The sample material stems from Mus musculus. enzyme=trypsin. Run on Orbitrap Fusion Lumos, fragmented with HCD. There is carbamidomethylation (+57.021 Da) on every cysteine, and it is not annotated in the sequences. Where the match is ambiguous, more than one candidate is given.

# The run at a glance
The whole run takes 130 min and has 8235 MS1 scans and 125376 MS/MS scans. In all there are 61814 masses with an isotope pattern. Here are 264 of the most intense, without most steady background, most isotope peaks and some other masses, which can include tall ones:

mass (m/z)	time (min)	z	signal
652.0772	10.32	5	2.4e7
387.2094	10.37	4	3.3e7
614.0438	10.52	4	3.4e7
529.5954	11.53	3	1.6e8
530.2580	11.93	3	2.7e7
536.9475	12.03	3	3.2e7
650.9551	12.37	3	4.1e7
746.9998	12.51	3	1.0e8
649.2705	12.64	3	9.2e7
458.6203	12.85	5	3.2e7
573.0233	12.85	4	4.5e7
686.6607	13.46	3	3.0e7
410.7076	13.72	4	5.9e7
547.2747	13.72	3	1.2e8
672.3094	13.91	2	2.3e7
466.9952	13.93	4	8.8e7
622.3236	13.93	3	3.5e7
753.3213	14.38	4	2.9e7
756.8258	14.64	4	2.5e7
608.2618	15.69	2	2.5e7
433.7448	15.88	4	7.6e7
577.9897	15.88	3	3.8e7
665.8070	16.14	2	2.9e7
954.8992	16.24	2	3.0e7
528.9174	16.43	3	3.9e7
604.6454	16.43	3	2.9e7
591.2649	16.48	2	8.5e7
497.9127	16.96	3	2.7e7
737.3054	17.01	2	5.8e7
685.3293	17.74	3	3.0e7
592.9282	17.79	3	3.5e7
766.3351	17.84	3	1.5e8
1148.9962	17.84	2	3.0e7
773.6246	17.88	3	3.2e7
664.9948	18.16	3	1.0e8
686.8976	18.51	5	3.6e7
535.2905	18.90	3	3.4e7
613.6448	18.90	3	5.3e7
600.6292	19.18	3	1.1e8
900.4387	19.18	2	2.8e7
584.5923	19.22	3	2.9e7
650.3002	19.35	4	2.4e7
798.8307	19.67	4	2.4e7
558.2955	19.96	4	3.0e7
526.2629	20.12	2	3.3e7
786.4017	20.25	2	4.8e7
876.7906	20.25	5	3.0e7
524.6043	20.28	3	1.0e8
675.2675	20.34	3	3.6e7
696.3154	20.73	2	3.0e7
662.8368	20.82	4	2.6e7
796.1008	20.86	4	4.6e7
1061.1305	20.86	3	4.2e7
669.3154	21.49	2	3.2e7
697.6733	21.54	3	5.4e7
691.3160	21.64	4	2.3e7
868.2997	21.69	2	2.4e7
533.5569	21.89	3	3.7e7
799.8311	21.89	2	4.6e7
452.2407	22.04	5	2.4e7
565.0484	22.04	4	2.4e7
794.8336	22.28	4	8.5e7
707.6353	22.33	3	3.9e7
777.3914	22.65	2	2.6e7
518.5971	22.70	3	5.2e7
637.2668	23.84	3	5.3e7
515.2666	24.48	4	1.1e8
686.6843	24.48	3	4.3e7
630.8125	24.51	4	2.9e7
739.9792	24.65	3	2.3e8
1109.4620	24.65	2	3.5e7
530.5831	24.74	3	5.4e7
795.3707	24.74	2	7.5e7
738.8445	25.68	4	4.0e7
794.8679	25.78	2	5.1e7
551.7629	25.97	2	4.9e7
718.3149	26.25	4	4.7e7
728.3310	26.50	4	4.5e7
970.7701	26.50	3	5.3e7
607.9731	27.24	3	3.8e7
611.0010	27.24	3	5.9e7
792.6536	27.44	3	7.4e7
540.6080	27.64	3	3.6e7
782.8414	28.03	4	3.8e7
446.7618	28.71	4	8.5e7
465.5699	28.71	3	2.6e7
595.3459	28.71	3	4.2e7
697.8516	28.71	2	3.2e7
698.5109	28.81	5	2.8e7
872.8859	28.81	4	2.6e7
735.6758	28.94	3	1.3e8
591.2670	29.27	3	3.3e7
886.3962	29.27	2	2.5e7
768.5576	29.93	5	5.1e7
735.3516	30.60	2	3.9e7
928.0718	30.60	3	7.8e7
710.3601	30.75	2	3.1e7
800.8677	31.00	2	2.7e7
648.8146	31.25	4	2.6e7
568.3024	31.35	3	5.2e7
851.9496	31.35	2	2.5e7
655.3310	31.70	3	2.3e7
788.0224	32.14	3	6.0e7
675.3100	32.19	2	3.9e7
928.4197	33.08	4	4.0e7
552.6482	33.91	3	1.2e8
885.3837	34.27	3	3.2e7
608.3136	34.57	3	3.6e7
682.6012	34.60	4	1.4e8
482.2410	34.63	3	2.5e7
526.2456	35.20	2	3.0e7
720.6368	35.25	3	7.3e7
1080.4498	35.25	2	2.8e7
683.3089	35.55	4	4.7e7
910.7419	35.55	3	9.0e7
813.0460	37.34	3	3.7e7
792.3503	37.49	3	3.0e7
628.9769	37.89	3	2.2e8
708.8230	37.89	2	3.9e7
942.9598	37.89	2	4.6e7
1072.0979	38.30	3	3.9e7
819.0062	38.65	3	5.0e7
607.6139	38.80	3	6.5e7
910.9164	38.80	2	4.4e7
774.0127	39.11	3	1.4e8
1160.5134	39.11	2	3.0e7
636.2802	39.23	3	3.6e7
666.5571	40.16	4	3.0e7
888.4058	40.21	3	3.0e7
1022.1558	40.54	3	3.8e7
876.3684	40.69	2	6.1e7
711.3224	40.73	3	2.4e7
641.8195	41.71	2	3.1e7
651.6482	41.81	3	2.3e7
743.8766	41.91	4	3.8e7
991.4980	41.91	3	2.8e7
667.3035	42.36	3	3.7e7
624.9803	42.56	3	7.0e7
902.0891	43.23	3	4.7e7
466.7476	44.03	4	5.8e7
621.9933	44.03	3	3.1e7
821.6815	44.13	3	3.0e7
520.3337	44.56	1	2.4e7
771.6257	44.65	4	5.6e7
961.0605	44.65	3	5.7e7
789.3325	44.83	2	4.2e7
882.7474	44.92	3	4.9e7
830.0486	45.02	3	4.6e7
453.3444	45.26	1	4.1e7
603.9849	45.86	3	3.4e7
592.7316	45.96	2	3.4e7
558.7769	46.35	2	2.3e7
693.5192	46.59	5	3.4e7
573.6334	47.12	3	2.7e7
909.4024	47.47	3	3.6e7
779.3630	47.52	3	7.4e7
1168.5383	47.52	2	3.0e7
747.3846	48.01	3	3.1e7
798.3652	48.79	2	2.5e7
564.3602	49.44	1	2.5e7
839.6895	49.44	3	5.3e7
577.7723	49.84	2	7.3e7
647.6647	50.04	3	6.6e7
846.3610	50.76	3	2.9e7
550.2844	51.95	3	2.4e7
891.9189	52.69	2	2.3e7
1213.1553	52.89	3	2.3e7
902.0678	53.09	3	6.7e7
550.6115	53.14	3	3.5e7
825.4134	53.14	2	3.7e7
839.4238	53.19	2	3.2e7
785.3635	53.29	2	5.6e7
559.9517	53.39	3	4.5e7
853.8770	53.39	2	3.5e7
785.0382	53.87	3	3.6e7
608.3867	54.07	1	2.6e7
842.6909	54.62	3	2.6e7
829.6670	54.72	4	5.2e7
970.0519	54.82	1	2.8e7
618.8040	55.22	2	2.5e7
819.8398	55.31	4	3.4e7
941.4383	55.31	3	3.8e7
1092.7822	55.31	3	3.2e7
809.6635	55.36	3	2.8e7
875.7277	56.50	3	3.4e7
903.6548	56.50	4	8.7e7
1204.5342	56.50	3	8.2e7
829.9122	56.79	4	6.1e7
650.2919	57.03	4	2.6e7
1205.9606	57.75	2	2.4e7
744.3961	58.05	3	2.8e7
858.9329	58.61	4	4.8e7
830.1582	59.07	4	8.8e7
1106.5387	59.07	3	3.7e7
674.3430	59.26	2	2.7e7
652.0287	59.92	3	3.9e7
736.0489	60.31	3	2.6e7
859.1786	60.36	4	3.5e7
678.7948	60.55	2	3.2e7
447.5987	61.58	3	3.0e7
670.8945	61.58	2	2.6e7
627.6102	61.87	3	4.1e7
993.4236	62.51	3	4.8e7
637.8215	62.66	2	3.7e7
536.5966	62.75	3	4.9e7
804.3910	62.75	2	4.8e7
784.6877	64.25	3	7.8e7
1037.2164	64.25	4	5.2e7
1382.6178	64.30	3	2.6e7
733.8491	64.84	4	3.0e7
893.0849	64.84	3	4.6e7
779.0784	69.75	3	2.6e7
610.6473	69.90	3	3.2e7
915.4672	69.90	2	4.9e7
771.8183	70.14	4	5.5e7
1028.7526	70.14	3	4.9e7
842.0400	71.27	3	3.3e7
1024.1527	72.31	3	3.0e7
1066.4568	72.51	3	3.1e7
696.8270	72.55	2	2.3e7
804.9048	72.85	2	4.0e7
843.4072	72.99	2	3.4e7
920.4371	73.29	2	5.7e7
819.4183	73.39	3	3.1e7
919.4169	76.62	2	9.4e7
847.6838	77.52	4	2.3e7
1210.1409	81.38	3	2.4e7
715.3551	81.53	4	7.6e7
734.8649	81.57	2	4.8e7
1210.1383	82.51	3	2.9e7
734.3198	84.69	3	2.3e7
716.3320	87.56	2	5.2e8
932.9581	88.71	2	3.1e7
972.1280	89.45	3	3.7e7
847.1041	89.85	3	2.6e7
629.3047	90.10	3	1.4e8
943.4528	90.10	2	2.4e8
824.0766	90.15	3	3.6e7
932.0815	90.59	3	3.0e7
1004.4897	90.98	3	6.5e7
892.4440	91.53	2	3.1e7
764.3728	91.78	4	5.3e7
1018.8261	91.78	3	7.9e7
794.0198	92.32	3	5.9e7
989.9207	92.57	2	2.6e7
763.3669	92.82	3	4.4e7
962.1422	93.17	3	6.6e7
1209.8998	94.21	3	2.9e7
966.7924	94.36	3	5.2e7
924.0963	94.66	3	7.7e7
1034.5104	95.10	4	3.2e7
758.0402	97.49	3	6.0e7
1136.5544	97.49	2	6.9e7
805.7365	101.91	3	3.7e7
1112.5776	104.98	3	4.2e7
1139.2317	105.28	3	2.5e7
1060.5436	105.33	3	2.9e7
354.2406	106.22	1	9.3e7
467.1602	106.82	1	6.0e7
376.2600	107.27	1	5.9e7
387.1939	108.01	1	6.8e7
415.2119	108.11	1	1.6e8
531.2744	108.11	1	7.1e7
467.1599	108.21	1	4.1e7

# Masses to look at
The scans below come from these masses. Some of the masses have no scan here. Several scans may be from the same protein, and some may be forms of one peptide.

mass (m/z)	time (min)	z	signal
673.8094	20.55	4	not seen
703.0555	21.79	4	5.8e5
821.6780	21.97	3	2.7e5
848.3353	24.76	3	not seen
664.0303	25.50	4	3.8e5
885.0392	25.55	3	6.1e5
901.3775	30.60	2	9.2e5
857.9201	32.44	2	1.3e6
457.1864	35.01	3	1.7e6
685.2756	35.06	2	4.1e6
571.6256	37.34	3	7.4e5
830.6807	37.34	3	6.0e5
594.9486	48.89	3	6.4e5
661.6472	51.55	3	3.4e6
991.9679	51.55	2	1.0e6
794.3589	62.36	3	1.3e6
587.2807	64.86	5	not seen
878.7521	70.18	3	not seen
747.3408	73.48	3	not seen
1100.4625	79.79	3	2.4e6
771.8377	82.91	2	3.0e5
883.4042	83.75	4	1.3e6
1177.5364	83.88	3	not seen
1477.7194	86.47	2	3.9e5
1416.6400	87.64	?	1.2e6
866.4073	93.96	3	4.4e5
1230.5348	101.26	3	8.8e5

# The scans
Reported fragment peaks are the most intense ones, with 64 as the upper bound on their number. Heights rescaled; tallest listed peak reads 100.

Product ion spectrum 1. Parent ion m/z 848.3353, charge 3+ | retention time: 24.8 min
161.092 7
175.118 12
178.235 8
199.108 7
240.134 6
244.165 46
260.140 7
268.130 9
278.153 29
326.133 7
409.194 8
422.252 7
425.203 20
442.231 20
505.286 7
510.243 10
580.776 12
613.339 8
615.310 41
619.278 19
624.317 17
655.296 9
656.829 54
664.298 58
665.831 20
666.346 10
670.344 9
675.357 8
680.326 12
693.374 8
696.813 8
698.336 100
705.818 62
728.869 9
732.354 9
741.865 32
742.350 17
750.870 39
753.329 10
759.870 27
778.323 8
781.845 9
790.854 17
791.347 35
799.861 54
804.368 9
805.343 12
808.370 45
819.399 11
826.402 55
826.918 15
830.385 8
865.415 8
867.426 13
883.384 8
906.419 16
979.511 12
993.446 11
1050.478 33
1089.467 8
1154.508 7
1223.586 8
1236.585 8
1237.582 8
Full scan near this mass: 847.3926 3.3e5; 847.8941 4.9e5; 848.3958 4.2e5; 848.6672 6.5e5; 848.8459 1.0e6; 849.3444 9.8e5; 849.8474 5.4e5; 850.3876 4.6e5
Fragment annotation: y1 +R = 175.118, y6 = 619.278, y7 +L = 732.354, y8 +S = 819.399, y9 +S = 906.419, y10 +S = 993.446, y11 +G = 1050.478, y13 +SV = 1236.585, b3-H3PO4 = 268.130, y13 13C = 1237.582
Best hit: ST(+79.97)PES(+79.97)GESDKESVGSSSLGNEGSR
Confidence in the match: long shot, 15%
Alternatives: S(+79.97)TPESGES(+79.97)DKESVGSSSLGNEGSR [long shot, 10%]; S(+79.97)TPES(+79.97)GESDKESVGSSSLGNEGSR [long shot, 10%]; ST(+79.97)PESGES(+79.97)DKESVGSSSLGNEGSR [long shot, 10%]
The fragments leave the site open.
Protein: OTU domain-containing protein 7B (Otud7b, B2RUR8), if the peptide is right

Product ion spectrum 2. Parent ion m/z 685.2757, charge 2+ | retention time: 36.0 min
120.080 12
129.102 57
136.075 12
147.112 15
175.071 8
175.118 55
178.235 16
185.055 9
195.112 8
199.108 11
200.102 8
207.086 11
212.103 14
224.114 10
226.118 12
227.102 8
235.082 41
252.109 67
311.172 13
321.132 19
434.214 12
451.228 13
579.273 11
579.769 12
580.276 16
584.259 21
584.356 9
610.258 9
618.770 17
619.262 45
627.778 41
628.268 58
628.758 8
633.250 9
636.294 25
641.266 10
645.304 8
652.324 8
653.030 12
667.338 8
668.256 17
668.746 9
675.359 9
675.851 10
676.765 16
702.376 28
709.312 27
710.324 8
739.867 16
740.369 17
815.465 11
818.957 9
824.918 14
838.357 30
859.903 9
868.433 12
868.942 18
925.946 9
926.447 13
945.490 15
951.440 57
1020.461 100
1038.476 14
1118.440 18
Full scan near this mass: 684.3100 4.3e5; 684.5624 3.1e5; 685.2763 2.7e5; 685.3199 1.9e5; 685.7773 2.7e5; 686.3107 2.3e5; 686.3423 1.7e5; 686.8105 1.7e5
Fragment annotation: y1 +R = 175.118, y3 +FE = 451.228, y4 +E = 580.276, y5 +E = 709.312, y6 +E = 838.357, y7 +L = 951.440, y8 +S(+79.97) = 1118.440, b2 +NH = 252.109, y8-H3PO4 = 1020.461, b2-NH3 = 235.082, b3-H3PO4 = 321.132, b4-H3PO4 = 434.214, a2 = 224.114, precursor-NH3²⁺ = 676.765, Imm-F = 120.080
Best hit: NHS(+79.97)LEEEFER
Confidence in the match: near certain, 99%
Protein: PEX5-related protein (Pex5l, Q8C437)

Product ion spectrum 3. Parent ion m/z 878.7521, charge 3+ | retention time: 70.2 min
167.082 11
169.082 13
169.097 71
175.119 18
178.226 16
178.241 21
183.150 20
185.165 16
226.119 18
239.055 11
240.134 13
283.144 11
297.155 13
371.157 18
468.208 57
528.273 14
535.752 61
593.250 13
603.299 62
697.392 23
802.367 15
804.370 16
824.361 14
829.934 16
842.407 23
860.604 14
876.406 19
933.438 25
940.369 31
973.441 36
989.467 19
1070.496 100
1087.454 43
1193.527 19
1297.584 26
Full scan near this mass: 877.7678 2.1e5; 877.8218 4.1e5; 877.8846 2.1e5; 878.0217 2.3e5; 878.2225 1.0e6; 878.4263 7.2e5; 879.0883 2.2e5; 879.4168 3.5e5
Fragment annotation: y5 = 603.299, y8 +GTD = 876.406, y9 +P = 973.441, y10 +P = 1070.496, y10²⁺ = 535.752, b8 = 940.369, b9 +F = 1087.454, b11 +PI = 1297.584, b8-H3PO4 = 842.407, b9-H3PO4 = 989.467, int. PA = 169.097, int. PGTD = 371.157, int. PPGTD = 468.208
Best hit: LTRES(+79.97)GTDFPIPAVPPGTDPETEK
Confidence in the match: toss-up, 45%
Alternatives: LT(+79.97)RESGTDFPIPAVPPGTDPETEK [long shot, 25%]; LTRESGT(+79.97)DFPIPAVPPGTDPETEK [long shot, 20%]
The fragments leave the site open.
Protein: Septin-4 (Septin4, P28661)

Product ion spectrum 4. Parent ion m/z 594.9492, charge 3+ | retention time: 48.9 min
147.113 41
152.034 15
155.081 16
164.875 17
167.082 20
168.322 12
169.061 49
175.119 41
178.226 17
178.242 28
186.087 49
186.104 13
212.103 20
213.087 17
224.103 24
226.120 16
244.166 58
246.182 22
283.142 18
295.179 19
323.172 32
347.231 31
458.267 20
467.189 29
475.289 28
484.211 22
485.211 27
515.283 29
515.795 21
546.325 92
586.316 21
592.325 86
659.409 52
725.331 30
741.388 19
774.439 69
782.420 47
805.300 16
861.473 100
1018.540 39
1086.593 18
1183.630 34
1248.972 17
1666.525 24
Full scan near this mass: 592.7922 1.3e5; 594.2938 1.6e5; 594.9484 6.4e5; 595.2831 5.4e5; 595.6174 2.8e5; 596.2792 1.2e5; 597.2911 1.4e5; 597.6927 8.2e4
Fragment annotation: y1 +K = 147.113, y2 +V = 246.182, y3 +T = 347.231, y4 +Q = 475.289, y5 +A = 546.325, y6 +L = 659.409, y7 +D = 774.439, y8 +S = 861.473, b2 +GQ = 186.087, y10-H3PO4²⁺ = 515.283, y12-H3PO4 = 1183.630, y12-H3PO4²⁺ = 592.325, b2-NH3 = 169.061, b6-H2O = 484.211, int. PG = 155.081
Best hit: GQGTASPGS(+79.97)VSDLAQTVK
Confidence in the match: likely, 75%
Alternatives: GQGTAS(+79.97)PGSVSDLAQTVK [long shot, 25%]
The fragments leave the site open.
Protein: Adenylate cyclase type 9 (Adcy9, P51830)

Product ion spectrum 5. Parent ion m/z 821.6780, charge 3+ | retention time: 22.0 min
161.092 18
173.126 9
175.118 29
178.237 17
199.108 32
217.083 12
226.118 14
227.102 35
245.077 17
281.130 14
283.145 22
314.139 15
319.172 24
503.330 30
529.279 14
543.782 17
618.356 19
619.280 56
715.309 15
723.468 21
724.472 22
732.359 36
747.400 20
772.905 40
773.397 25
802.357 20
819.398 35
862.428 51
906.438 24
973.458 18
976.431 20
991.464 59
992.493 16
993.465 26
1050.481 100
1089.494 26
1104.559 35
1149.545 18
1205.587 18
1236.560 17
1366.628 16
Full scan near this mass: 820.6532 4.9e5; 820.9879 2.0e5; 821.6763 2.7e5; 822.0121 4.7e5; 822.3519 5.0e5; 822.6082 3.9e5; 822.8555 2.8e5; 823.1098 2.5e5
Fragment annotation: y1 +R = 175.118, y3 +GS = 319.172, y6 +GNE = 619.280, y7 +L = 732.359, y8 +S = 819.398, y9 +S = 906.438, y10 +S = 993.465, y11 +G = 1050.481, y12 +V = 1149.545, y13 +S = 1236.560, y8-NH3 = 802.357, y10-NH3 = 976.431, y22-NH3²⁺ = 1089.494, int. PE-CO = 199.108, int. ES = 217.083, int. PE = 227.102
Best hit: ST(+79.97)PESGESDKESVGSSSLGNEGSR
Confidence in the match: toss-up, 40%
Alternatives: STPES(+79.97)GESDKESVGSSSLGNEGSR [long shot, 20%]; S(+79.97)TPESGESDKESVGSSSLGNEGSR [long shot, 15%]; STPESGES(+79.97)DKESVGSSSLGNEGSR [long shot, 10%]
The fragments leave the site open.
Protein: OTU domain-containing protein 7B (Otud7b, B2RUR8)

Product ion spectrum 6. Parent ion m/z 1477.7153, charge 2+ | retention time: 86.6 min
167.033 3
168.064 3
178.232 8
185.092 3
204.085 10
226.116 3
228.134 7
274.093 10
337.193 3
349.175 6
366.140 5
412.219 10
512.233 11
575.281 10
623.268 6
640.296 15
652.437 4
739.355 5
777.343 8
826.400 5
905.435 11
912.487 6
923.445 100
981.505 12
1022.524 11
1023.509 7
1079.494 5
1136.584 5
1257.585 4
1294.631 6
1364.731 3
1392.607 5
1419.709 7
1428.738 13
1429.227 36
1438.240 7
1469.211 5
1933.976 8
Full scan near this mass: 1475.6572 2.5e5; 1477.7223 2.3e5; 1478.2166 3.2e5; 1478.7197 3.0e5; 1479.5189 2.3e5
Fragment annotation: y3 +SDK = 349.175, y4 +Y = 512.233, y5 +Q = 640.296, y6 +V = 739.355, y7 +S = 826.400, y8 +P = 923.445, y9 +V = 1022.524, b2 +VQ = 228.134, b9 = 912.487, b10 +S(+79.97) = 1079.494, b13 +PTD = 1392.607, y5-NH3 = 623.268, y8-H2O = 905.435, b10-H3PO4 = 981.505, b13-H3PO4 = 1294.631, b19-H3PO4 = 1933.976, precursor-H3PO4²⁺ = 1428.738, precursor-NH3²⁺ = 1469.211, int. PS = 185.092, int. PSVQ = 412.219, int. PSVQY = 575.281
Best hit: VQVDGSIGRS(+79.97)PTDEIANLVPSVQYSDK
Confidence in the match: very likely, 85%
Protein: Adenylate cyclase type 9 (Adcy9, P51830)

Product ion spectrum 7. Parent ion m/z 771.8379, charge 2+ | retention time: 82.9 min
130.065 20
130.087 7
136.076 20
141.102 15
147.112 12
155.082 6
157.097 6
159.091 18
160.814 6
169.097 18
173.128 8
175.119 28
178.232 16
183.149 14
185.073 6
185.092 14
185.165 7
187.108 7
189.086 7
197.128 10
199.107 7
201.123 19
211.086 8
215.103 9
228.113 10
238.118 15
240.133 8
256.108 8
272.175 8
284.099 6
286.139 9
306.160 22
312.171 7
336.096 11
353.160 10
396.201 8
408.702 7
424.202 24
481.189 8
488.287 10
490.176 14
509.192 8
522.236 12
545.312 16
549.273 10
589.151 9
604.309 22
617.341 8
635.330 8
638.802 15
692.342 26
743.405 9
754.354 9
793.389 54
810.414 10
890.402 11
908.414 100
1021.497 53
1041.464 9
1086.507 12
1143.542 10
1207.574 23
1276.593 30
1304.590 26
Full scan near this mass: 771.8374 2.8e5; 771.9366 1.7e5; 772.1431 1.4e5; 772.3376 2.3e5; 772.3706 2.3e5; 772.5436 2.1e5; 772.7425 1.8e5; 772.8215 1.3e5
Fragment annotation: y1 +R = 175.119, y2 +M = 306.160, y4 +SE = 522.236, y6 +GL = 692.342, y7 +T = 793.389, y8 +D = 908.414, y9 +I = 1021.497, y10 +W = 1207.574, b2 +AP = 169.097, b3 +S(+79.97) = 336.096, y8-H2O = 890.402, y11-H3PO4 = 1276.593, y11-H3PO4²⁺ = 638.802, b3-H3PO4 = 238.118, b4-H3PO4 = 424.202, a2 = 141.102, int. LS-CO = 173.128, int. LS = 201.123, Imm-W = 159.091
Best hit: APS(+79.97)WIDTGLSEMR
Confidence in the match: near certain, 99%
Protein: Alpha-crystallin B chain (Cryab, P23927)

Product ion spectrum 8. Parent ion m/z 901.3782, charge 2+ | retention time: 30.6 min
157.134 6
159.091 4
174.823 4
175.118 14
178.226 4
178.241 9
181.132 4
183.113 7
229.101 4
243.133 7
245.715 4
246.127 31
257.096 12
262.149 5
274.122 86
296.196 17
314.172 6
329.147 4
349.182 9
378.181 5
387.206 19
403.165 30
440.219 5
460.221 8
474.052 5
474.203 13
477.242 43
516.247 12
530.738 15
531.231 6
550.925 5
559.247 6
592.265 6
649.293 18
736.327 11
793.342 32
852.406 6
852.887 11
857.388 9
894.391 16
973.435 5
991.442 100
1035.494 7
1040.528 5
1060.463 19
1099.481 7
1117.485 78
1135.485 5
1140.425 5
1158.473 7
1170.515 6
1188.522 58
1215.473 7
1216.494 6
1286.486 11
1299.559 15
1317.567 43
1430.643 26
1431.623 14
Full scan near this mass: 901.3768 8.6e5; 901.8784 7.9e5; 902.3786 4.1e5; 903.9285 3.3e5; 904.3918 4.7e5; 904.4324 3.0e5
Fragment annotation: y1 +R = 175.118, y2 +S = 262.149, y3 +S = 349.182, y4 +Q = 477.242, y5 +D = 592.265, y6 +G = 649.293, y7 +S = 736.327, y8 +G = 793.342, y9 +T = 894.391, y10 +P = 991.442, y12 +GS(+79.97) = 1215.473, y13 +A = 1286.486, b2 +IC = 274.122, b3 +L = 387.206, b4 +E = 516.247, y10-H2O = 973.435, y11-H3PO4 = 1060.463, y11-H2O = 1140.425, y11-H3PO4²⁺ = 530.738, y12-H3PO4 = 1117.485, y12-H3PO4²⁺ = 559.247, y13-H3PO4 = 1188.522, y14-H3PO4 = 1317.567, y15-H3PO4 = 1430.643, a2 = 246.127, int. LE = 243.133, int. LEA = 314.172, int. CLE = 403.165, int. CLEA = 474.203
Best hit: ICLEAGS(+79.97)PTGSGDQSSR
Confidence in the match: near certain, 99%
Protein: APC membrane recruitment protein 2 (Amer2, Q8CCJ4)

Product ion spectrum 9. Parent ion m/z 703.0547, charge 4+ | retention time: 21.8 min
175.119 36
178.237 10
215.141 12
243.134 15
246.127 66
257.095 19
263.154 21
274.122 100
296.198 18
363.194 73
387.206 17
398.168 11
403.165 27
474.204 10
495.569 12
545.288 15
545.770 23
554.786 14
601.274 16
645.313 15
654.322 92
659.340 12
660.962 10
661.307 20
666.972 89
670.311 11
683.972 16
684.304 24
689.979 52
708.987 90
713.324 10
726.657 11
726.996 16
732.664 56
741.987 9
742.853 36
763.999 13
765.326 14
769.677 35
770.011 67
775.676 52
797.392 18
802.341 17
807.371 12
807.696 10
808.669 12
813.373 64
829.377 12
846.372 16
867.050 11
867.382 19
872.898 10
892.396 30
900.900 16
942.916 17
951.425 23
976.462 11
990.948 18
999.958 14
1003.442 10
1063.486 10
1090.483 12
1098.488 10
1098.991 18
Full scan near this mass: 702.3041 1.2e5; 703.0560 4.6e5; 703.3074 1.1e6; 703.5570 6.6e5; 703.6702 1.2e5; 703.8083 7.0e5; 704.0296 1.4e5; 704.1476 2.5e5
Against scan 8, this peptide measures about 1007.45 Da heavier. Recurring here: scan 8's b2, b3 and y1.
Fragment annotation: y1 +R = 175.119, y4²⁺ +GHR = 263.154, y6²⁺ +AE = 363.194, y13²⁺ = 742.853, y13³⁺ = 495.569, y17²⁺ = 900.900, y18²⁺ +T = 951.425, y19²⁺ +P = 999.958, y19³⁺ = 666.972, y22³⁺ +AGS(+79.97) = 765.326, b2 +IC = 274.122, b3 +L = 387.206, y12-NH3²⁺ = 670.311, y17-NH3²⁺ = 892.396, y18-NH3²⁺ = 942.916, y19-H2O²⁺ = 990.948, y22-H3PO4²⁺ = 1098.488, b7-H3PO4 = 713.324, a2 = 246.127, int. CLE = 403.165, int. CLEA = 474.204, y22-H3PO4²⁺ 13C = 1098.991
Best hit: ICLEAGS(+79.97)PTGSGDQSSRGEDAEGHRR
Confidence in the match: very likely, 90%
Protein: APC membrane recruitment protein 2 (Amer2, Q8CCJ4)

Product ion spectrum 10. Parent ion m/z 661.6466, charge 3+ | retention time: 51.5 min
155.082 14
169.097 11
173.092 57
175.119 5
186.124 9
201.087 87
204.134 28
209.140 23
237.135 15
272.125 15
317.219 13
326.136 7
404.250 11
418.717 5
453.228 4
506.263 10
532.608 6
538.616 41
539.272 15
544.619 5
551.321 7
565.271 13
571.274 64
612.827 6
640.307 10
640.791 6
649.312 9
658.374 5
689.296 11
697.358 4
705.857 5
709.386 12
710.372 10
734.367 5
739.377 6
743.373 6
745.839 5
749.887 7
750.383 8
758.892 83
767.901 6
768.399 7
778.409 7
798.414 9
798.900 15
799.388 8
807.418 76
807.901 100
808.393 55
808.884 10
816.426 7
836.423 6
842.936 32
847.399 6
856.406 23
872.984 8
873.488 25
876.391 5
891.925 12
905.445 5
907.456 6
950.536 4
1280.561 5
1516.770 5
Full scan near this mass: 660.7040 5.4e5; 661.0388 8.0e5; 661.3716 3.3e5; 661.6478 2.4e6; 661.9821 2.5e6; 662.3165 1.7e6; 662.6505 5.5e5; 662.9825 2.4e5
Fragment annotation: y2 +GK = 204.134, y3 +L = 317.219, y4 +S = 404.250, y5 +F = 551.321, y7 +GT = 709.386, y8 +S(+79.97) = 876.391, y15²⁺ = 856.406, y15³⁺ = 571.274, y16²⁺ +A = 891.925, b2 +AE = 201.087, b3 +A = 272.125, y2-H2O = 186.124, y8-H3PO4 = 778.409, y13-H3PO4²⁺ = 710.372, y14-H3PO4 = 1516.770, y14-H3PO4²⁺ = 758.892, y15-H3PO4²⁺ = 807.418, y15-H2O²⁺ = 847.399, y16-H3PO4²⁺ = 842.936, y17-H3PO4²⁺ = 907.456, a2 = 173.092, int. AP = 169.097, int. PLQRED = 739.377
Best hit: AEAPPLQREDS(+79.97)GTFSLGK
Confidence in the match: very likely, 95%
Protein: Interferon-inducible double-stranded RNA-dependent protein kinase activator A (Prkra, Q9WTX2)

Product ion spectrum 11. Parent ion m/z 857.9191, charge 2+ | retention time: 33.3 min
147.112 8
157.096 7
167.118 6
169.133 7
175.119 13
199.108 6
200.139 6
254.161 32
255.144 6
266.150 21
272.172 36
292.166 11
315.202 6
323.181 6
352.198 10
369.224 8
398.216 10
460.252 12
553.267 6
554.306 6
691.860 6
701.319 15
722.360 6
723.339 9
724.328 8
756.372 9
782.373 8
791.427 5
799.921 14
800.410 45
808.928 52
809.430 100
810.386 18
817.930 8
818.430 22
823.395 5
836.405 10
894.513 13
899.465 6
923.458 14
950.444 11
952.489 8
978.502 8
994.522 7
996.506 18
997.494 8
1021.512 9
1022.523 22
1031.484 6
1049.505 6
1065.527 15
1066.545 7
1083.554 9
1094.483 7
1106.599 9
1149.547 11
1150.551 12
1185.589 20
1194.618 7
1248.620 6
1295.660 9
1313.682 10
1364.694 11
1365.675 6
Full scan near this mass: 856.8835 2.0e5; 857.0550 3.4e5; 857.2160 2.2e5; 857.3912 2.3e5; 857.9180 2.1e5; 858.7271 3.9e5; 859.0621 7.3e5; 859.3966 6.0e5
Fragment annotation: y1 +R = 175.119, y2 +P = 272.172, y3 +P = 369.224, y5 +GQ = 554.306, y8 +VLQ = 894.513, y10 +PD = 1106.599, b2 +RP = 254.161, y2-NH3 = 255.144, y3-NH3 = 352.198, b3-H3PO4 = 323.181, b7-H3PO4 = 723.339, precursor-H3PO4²⁺ = 808.928, precursor-H3PO4²⁺ 13C = 809.430
Best hit: RPS(+79.97)TSPDVLQGQPPR
Confidence in the match: likely, 65%
Alternatives: RPSTS(+79.97)PDVLQGQPPR [long shot, 20%]; RPST(+79.97)SPDVLQGQPPR [long shot, 10%]
The fragments leave the site open.
Protein: Ubiquitin-conjugating enzyme E2 J1 (Ube2j1, Q9JJZ4)

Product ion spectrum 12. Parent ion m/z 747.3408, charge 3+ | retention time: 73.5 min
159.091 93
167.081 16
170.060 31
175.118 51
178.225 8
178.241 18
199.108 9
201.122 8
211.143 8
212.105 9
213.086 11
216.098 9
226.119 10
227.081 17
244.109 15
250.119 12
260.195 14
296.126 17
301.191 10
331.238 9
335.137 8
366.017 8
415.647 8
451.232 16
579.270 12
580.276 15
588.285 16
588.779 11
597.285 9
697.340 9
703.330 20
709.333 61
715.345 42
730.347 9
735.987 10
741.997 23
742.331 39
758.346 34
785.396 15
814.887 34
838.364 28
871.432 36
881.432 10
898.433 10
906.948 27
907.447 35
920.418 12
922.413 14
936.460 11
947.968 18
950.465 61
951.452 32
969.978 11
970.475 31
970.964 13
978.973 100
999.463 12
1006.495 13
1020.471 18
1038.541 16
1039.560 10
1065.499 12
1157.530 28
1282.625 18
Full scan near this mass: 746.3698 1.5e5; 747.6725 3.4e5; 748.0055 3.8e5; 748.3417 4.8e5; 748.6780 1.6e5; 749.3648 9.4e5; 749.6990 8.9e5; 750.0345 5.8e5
Against scan 2, this peptide measures about 870.46 Da heavier. Recurring here: scan 2's y1, y3, y4, y6 and y7.
Fragment annotation: y1 +R = 175.118, y3 +FE = 451.232, y3²⁺ = 226.119, y4 +E = 580.276, y6 +EE = 838.364, y7 +L = 951.452, b2 +WG = 244.109, y8-H3PO4 = 1020.471, y9-H3PO4 = 1157.530, y9-H3PO4²⁺ = 579.270, int. GSA = 216.098, Imm-W = 159.091
Best hit: WGSALLSRNHS(+79.97)LEEEFER
Confidence in the match: very likely, 85%
Protein: PEX5-related protein (Pex5l, Q8C437)

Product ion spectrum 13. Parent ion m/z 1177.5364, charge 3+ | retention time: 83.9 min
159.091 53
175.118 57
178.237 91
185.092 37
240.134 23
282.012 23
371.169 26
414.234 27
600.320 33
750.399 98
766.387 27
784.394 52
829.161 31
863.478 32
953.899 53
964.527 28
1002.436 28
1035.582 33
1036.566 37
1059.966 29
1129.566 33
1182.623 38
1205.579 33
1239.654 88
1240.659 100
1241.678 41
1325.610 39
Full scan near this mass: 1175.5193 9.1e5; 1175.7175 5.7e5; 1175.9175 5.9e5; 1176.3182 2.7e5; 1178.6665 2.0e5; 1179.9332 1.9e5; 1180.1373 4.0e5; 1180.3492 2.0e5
Fragment annotation: y1 +R = 175.118, y6 = 750.399, y7 +L = 863.478, y8 +T = 964.527, y10 +FA = 1182.623, y11 +G = 1239.654, b2 +SP = 185.092, b3 +W = 371.169, b7 = 784.394, b7-H2O = 766.387, int. GKLD = 414.234, Imm-W = 159.091, y11 13C = 1240.659
Best hit: SPWGKLDPYDS(+79.97)SEDDKEYVGFATLPNQVHR
Confidence in the match: toss-up, 40%
Alternatives: SPWGKLDPYDSS(+79.97)EDDKEYVGFATLPNQVHR [long shot, 35%]; SPWGKLDPY(+79.97)DSSEDDKEYVGFATLPNQVHR [long shot, 10%]
The fragments leave the site open.
Protein: Septin-4 (Septin4, P28661)

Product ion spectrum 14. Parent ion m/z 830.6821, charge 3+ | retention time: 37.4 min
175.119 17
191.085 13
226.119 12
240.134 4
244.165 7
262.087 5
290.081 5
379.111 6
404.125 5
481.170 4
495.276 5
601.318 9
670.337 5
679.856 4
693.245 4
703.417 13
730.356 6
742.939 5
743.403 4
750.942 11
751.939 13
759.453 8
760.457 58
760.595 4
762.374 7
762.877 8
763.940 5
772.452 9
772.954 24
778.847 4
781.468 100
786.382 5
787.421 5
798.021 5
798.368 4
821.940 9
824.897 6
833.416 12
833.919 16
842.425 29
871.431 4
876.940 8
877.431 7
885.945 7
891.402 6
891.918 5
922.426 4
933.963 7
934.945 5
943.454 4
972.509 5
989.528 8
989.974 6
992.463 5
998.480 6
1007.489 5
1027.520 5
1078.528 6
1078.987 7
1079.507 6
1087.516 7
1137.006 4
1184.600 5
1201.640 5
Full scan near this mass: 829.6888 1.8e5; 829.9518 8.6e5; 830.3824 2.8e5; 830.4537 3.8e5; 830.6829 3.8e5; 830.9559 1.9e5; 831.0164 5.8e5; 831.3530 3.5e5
Fragment annotation: y1 +R = 175.119, y8 = 989.528, y8²⁺ = 495.276, y10 +PD = 1201.640, y10²⁺ = 601.318, y13²⁺ +TSS(+79.97) = 778.847, y15²⁺ +PQ = 891.402, b3 +SMC = 379.111, y8-NH3 = 972.509, y10-NH3 = 1184.600, y15-H3PO4²⁺ = 842.425, y16-H3PO4²⁺ = 885.945, y18-H3PO4²⁺ = 1007.489, a2 = 191.085, precursor-H3PO4³⁺ = 798.021, int. CEN = 404.125
Best hit: SMCENSPQTSS(+79.97)PDLSSEELRR
Confidence in the match: likely, 65%
Alternatives: SMCENSPQTS(+79.97)SPDLSSEELRR [long shot, 15%]; SMCENSPQT(+79.97)SSPDLSSEELRR [long shot, 10%]
The fragments leave the site open.
Protein: Ataxin-3 (Atxn3, Q9CVD2)

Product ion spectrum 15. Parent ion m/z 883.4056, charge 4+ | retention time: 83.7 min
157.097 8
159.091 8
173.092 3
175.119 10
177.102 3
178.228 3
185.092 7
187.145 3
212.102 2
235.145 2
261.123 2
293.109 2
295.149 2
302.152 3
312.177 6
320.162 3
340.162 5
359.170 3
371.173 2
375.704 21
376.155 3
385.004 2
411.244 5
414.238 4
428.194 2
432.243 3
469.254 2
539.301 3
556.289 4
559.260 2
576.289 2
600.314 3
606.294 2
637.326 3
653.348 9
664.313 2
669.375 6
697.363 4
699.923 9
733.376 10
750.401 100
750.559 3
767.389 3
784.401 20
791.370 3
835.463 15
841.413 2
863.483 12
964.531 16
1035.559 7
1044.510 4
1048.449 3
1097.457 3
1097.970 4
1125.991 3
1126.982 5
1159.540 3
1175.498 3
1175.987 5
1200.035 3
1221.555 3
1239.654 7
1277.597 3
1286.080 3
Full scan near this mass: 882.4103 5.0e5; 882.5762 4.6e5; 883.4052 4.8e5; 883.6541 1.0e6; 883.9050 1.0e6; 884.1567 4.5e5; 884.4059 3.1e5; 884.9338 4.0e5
Fragment annotation: y1 +R = 175.119, y2 +H = 312.177, y3 +V = 411.244, y4 +Q = 539.301, y5 +N = 653.348, y6 +P = 750.401, y6²⁺ = 375.704, y7 +L = 863.483, y7²⁺ = 432.243, y8 +T = 964.531, y9 +A = 1035.559, y11 +GF = 1239.654, y20³⁺ = 791.370, b2 +SP = 185.092, b3 +W = 371.173, b4 +G = 428.194, b5 +K = 556.289, b6 +L = 669.375, b7 +D = 784.401, b9 +PY = 1044.510, b10 +D = 1159.540, y2-NH3 = 295.149, y6-NH3 = 733.376, b20-H3PO4²⁺ = 1125.991, a2 = 157.097, int. AT = 173.092, int. PN = 212.102, int. PY = 261.123, int. YVG = 320.162, int. PNQ = 340.162, int. PWGK = 469.254, int. PNQVH = 576.289, int. PWGKLD = 697.363, Imm-W = 159.091
Best hit: SPWGKLDPYDS(+79.97)SEDDKEYVGFATLPNQVHR
Confidence in the match: toss-up, 45%
Alternatives: SPWGKLDPYDSS(+79.97)EDDKEYVGFATLPNQVHR [toss-up, 45%]
The fragments leave the site open.
Protein: Septin-4 (Septin4, P28661)

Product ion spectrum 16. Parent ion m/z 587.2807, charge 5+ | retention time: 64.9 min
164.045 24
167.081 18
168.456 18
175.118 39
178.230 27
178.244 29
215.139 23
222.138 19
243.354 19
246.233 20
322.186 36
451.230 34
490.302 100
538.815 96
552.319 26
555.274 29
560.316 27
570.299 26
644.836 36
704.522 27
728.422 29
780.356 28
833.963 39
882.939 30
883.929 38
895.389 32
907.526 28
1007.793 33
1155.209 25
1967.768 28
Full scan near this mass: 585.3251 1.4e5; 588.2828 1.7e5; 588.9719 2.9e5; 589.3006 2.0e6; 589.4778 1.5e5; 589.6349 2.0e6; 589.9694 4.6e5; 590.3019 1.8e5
Fragment annotation: y1 +R = 175.118, y2 +F = 322.186, y3 +E = 451.230, y6 +DDV = 780.356, y7 +D = 895.389, b5 = 552.319, b8 +ILE = 907.526, b15²⁺ = 882.939, b15-H3PO4²⁺ = 833.963
Best hit: VARPQILEPRPQS(+79.97)PDLCDDDVEFR
Confidence in the match: very likely, 90%
Protein: Septin-4 (Septin4, P28661)

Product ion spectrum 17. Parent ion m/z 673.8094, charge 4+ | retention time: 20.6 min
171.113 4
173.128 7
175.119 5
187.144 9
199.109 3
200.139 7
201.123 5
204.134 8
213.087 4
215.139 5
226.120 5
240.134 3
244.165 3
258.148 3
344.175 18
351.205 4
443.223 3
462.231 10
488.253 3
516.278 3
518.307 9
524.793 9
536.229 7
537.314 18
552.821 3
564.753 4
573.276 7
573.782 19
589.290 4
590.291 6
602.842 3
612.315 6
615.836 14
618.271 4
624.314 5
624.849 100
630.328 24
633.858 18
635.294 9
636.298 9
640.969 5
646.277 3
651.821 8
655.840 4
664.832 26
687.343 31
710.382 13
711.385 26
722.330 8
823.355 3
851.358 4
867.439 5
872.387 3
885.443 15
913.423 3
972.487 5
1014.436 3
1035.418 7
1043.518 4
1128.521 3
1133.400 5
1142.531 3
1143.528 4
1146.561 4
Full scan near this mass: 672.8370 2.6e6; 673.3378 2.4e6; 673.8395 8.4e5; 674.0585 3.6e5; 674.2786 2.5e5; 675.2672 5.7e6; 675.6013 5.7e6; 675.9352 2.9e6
Fragment annotation: y1 +R = 175.119, y4 +SAE = 462.231, y5 +Q = 590.291, y6 +P = 687.343, y6²⁺ = 344.175, y8 +PT = 885.443, y8²⁺ = 443.223, y10 +AS = 1043.518, b2 +AK = 200.139, b11 = 1142.531, y8-H2O = 867.439, b4-NH3 = 351.205, b11 13C = 1143.528
Best hit: AKPAAQSEEETATS(+79.97)PAASPTPQSAER
Confidence in the match: likely, 70%
Alternatives: AKPAAQSEEETAT(+79.97)SPAASPTPQSAER [long shot, 15%]
The fragments leave the site open.
Protein: Eukaryotic translation initiation factor 3 subunit B (Eif3b, Q8JZQ9)

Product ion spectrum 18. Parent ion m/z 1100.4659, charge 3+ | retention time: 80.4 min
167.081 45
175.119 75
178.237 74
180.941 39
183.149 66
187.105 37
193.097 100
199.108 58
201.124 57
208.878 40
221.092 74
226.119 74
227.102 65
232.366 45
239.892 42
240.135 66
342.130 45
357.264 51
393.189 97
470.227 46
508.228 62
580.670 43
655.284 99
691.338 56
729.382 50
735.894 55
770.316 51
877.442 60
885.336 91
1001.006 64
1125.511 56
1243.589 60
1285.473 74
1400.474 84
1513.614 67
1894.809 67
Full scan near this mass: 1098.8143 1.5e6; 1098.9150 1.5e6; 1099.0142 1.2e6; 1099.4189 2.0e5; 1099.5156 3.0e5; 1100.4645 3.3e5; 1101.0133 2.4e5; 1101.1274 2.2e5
Fragment annotation: y1 +R = 175.119, y3 +MS = 393.189, y4 +D = 508.228, y5 +F = 655.284, y6 +D = 770.316, y7 +D = 885.336, b2 +GY = 221.092, y11-H3PO4 = 1285.473, y12-H3PO4 = 1400.474, b28-H3PO4²⁺ = 1513.614, a2 = 193.097, int. PDE = 342.130, int. PDEK = 470.227
Best hit: GYSSLDQSPDEKPLVALDTDS(+79.97)DDDFDMSR with an M+1 precursor
Confidence in the match: likely, 65%
Alternatives: GYSSLDQSPDEKPLVALDT(+79.97)DSDDDFDMSR with an M+1 precursor [long shot, 25%]
The fragments leave the site open.
Protein: Protein FAM219A (Fam219a, Q9D772)

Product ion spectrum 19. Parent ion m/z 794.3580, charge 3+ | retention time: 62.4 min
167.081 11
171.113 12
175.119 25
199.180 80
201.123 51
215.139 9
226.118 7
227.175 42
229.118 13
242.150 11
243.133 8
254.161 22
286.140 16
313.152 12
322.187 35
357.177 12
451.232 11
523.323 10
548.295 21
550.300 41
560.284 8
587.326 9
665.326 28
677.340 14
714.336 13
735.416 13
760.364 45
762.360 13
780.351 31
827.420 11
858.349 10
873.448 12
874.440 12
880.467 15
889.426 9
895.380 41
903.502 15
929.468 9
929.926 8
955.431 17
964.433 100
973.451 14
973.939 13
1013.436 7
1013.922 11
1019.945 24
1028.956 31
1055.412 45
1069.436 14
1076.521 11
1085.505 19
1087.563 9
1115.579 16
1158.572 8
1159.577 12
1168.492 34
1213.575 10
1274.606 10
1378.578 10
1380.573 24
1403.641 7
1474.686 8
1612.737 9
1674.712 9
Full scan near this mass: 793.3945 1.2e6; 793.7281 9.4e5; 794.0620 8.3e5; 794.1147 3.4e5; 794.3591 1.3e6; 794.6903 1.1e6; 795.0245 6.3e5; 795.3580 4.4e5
Compared with scan 16, this peptide measures about 551.31 Da lighter. Recurring here: that scan's y1, y2, y3, y6 and y7.
Fragment annotation: y1 +R = 175.119, y2 +F = 322.187, y3 +E = 451.232, y3²⁺ = 226.118, y4 +V = 550.300, y5 +D = 665.326, y6 +D = 780.351, y7 +D = 895.380, y8 +C = 1055.412, y9 +L = 1168.492, y11 +PD = 1380.573, b2 +IL = 227.175, y14-H3PO4 = 1674.712, y16-H3PO4²⁺ = 964.433, y17-H3PO4²⁺ = 1028.956, y17-NH3²⁺ = 1069.436, y18-H3PO4²⁺ = 1085.505, b8-H3PO4 = 903.502, b10-H3PO4 = 1115.579, a2 = 199.180, int. DL-CO = 201.123, int. LE-CO = 215.139, int. DL = 229.118, int. LE = 243.133, int. PR = 254.161
Best hit: ILEPRPQS(+79.97)PDLCDDDVEFR
Confidence in the match: near certain, 99%
Protein: Septin-4 (Septin4, P28661)

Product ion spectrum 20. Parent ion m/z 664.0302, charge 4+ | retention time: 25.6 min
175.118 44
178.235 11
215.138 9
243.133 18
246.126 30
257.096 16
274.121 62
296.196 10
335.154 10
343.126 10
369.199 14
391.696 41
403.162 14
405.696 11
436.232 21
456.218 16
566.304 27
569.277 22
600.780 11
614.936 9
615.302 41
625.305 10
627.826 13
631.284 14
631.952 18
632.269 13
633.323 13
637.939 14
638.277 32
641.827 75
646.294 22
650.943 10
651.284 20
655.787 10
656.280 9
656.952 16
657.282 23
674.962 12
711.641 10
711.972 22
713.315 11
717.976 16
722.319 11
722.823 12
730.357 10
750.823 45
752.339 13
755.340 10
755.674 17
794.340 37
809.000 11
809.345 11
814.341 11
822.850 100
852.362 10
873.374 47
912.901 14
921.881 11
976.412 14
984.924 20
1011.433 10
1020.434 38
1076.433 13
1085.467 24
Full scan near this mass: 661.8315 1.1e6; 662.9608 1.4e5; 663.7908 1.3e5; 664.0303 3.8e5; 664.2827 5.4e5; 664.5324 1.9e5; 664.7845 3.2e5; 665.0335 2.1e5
Relative to scan 9, this peptide measures about 156.10 Da lighter. The peaks in common include that scan's b2 and y1. Moved by the same mass, divided by the ion's charge: that scan's y17²⁺ to 822.850 (y16²⁺ here), y18²⁺ to 873.374 (y17²⁺ here), y19³⁺ to 614.936 (y18³⁺ here).
Fragment annotation: y1 +R = 175.118, y3 +GH = 369.199, y5 +AE = 569.277, y13²⁺ = 722.319, y14²⁺ +G = 750.823, y15²⁺ +S = 794.340, y16²⁺ +G = 822.850, y17²⁺ +T = 873.374, y18³⁺ +P = 614.936, b2 +IC = 274.121, y8-H2O = 852.362, y12-NH3²⁺ = 656.280, y16-NH3²⁺ = 814.341, y18-H2O²⁺ = 912.901, y20-H3PO4²⁺ = 984.924, y21-H3PO4²⁺ = 1020.434, a2 = 246.126, int. LE-CO = 215.138, int. LE = 243.133, int. CLE = 403.162, y13²⁺ 13C = 722.823
Best hit: ICLEAGS(+79.97)PTGSGDQSSRGEDAEGHR
Confidence in the match: near certain, 98%
Protein: APC membrane recruitment protein 2 (Amer2, Q8CCJ4)

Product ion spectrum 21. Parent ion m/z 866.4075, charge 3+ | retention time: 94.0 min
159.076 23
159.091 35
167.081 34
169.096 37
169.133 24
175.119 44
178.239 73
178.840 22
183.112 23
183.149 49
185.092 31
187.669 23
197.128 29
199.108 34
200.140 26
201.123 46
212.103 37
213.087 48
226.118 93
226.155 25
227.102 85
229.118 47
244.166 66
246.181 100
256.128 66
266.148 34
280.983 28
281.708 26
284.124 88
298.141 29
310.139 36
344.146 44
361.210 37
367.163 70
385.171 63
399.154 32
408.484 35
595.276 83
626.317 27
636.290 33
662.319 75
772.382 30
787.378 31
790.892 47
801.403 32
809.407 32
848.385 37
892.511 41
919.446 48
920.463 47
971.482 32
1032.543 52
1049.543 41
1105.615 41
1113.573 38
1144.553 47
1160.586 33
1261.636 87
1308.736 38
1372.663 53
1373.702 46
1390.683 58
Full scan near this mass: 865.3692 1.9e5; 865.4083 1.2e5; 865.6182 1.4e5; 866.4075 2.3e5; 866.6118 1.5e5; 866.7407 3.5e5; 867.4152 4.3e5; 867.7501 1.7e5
Fragment annotation: y2 +VK = 246.181, y3 +D = 361.210, y5 +WD = 662.319, y7 +EK = 919.446, y8 +L = 1032.543, y9 +Q = 1160.586, y10 +T = 1261.636, y13²⁺ +DIQ = 809.407, b3 +GPE = 284.124, b4 +T = 385.171, y11-NH3 = 1372.663, y16-NH3²⁺ = 971.482, b4-H2O = 367.163, a3 = 256.128, int. DLD = 344.146, Imm-W = 159.091
Best hit: GPETSS(+79.97)LDLDIQTQLEKWDDVK
Confidence in the match: toss-up, 60%
Alternatives: GPETS(+79.97)SLDLDIQTQLEKWDDVK [long shot, 20%]; GPET(+79.97)SSLDLDIQTQLEKWDDVK [long shot, 10%]
The fragments leave the site open.
Protein: PEX5-related protein (Pex5l, Q8C437)

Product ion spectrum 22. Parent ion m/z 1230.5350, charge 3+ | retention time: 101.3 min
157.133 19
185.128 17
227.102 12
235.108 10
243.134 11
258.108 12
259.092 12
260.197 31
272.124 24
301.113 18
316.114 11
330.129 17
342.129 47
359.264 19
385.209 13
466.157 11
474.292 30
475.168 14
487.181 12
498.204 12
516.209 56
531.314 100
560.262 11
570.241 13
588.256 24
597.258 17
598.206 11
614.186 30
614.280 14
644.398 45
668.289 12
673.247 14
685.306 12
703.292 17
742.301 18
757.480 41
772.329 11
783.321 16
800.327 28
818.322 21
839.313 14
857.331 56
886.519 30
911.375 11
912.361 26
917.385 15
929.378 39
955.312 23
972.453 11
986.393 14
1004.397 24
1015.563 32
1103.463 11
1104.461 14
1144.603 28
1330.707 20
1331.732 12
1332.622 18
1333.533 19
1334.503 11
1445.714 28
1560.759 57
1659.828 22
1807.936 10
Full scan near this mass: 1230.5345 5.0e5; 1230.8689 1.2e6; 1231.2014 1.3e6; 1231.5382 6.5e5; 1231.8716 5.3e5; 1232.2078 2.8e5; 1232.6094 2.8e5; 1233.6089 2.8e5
Fragment annotation: y2 +LK = 260.197, y3 +V = 359.264, y4 +D = 474.292, y5 +G = 531.314, y6 +L = 644.398, y7 +L = 757.480, y8 +E = 886.519, y9 +E = 1015.563, y10 +E = 1144.603, y12 +VS = 1330.707, y13 +D = 1445.714, y14 +D = 1560.759, y15 +V = 1659.828, b2 +AL = 185.128, b6 = 614.280, b7 +A = 685.306, b8 +D = 800.327, b9 +E = 929.378, b6-NH3 = 597.258, b7-NH3 = 668.289, b8-NH3 = 783.321, b9-H2O = 911.375, b9-NH3 = 912.361, a2 = 157.133, int. EP = 227.102, int. SF = 235.108, int. LE = 243.134, int. GEA = 258.108, int. EE = 259.092, int. GDV = 272.124, int. ENG = 301.113, int. EAD = 316.114, int. VDD = 330.129, int. DEP = 342.129, int. LGDV = 385.209, int. SEEE = 475.168, int. PSFS(+79.97)D = 614.186, int. PEDFVD = 703.292
Best hit: ALENGEADEPSFS(+79.97)DPEDFVDDVSEEELLGDVLK
Confidence in the match: likely, 65%
Alternatives: ALENGEADEPS(+79.97)FSDPEDFVDDVSEEELLGDVLK [long shot, 30%]
The fragments leave the site open.
Protein: Eukaryotic translation initiation factor 3 subunit B (Eif3b, Q8JZQ9)

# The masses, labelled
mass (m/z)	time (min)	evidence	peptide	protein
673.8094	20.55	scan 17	AKPAAQSEEETATS(+79.97)PAASPTPQSAER (site uncertain)	Eif3b
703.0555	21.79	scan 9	ICLEAGS(+79.97)PTGSGDQSSRGEDAEGHRR	Amer2
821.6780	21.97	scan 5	ST(+79.97)PESGESDKESVGSSSLGNEGSR (site uncertain)	Otud7b
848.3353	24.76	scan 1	ST(+79.97)PES(+79.97)GESDKESVGSSSLGNEGSR (only a guess)	Otud7b, if the peptide is right
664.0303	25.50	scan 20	ICLEAGS(+79.97)PTGSGDQSSRGEDAEGHR	Amer2
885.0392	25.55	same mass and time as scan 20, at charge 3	ICLEAGS(+79.97)PTGSGDQSSRGEDAEGHR	Amer2
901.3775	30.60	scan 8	ICLEAGS(+79.97)PTGSGDQSSR	Amer2
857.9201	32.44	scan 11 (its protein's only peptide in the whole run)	RPS(+79.97)TSPDVLQGQPPR (site uncertain)	Ube2j1 (rests on one peptide)
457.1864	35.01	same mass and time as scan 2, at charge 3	NHS(+79.97)LEEEFER	Pex5l
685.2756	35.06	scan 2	NHS(+79.97)LEEEFER	Pex5l
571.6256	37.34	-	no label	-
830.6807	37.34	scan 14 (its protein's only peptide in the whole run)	SMCENSPQTSS(+79.97)PDLSSEELRR (site uncertain)	Atxn3 (rests on one peptide)
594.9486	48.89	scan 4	GQGTASPGS(+79.97)VSDLAQTVK (site uncertain)	Adcy9
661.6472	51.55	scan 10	AEAPPLQREDS(+79.97)GTFSLGK	Prkra
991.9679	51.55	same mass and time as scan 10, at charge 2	AEAPPLQREDS(+79.97)GTFSLGK	Prkra
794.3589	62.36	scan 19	ILEPRPQS(+79.97)PDLCDDDVEFR	Septin4
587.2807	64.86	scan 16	VARPQILEPRPQS(+79.97)PDLCDDDVEFR	Septin4
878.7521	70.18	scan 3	LTRES(+79.97)GTDFPIPAVPPGTDPETEK (site uncertain)	Septin4
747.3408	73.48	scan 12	WGSALLSRNHS(+79.97)LEEEFER	Pex5l
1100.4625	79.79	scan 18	GYSSLDQSPDEKPLVALDTDS(+79.97)DDDFDMSR with an M+1 precursor (site uncertain)	Fam219a
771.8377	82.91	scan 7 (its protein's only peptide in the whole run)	APS(+79.97)WIDTGLSEMR	Cryab (rests on one peptide)
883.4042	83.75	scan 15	SPWGKLDPYDS(+79.97)SEDDKEYVGFATLPNQVHR (site uncertain)	Septin4
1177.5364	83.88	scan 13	SPWGKLDPYDS(+79.97)SEDDKEYVGFATLPNQVHR (site uncertain)	Septin4
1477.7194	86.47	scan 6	VQVDGSIGRS(+79.97)PTDEIANLVPSVQYSDK	Adcy9
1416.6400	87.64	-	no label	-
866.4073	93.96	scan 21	GPETSS(+79.97)LDLDIQTQLEKWDDVK (site uncertain)	Pex5l
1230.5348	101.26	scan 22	ALENGEADEPSFS(+79.97)DPEDFVDDVSEEELLGDVLK (site uncertain)	Eif3b

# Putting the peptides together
- Scans 2, 12 and 21: 3 peptides of PEX5-related protein (Pex5l, Q8C437). These scans cover residues 101-122 and 192-209 of its 567 residues.
- Scans 3, 13, 15, 16 and 19: 4 peptides of Septin-4 (Septin4, P28661). These scans cover residues 56-79, 107-136 and 428-451 of its 478 residues.
- Scans 4 and 6: 2 peptides of Adenylate cyclase type 9 (Adcy9, P51830). These scans cover residues 605-622 and 1264-1290 of its 1353 residues.
- Scans 8, 9 and 20: 3 peptides of APC membrane recruitment protein 2 (Amer2, Q8CCJ4). These scans cover residues 274-299 of its 672 residues.
- Scans 17 and 22: 2 peptides of Eukaryotic translation initiation factor 3 subunit B (Eif3b, Q8JZQ9). These scans cover residues 62-87 and 131-163 of its 803 residues.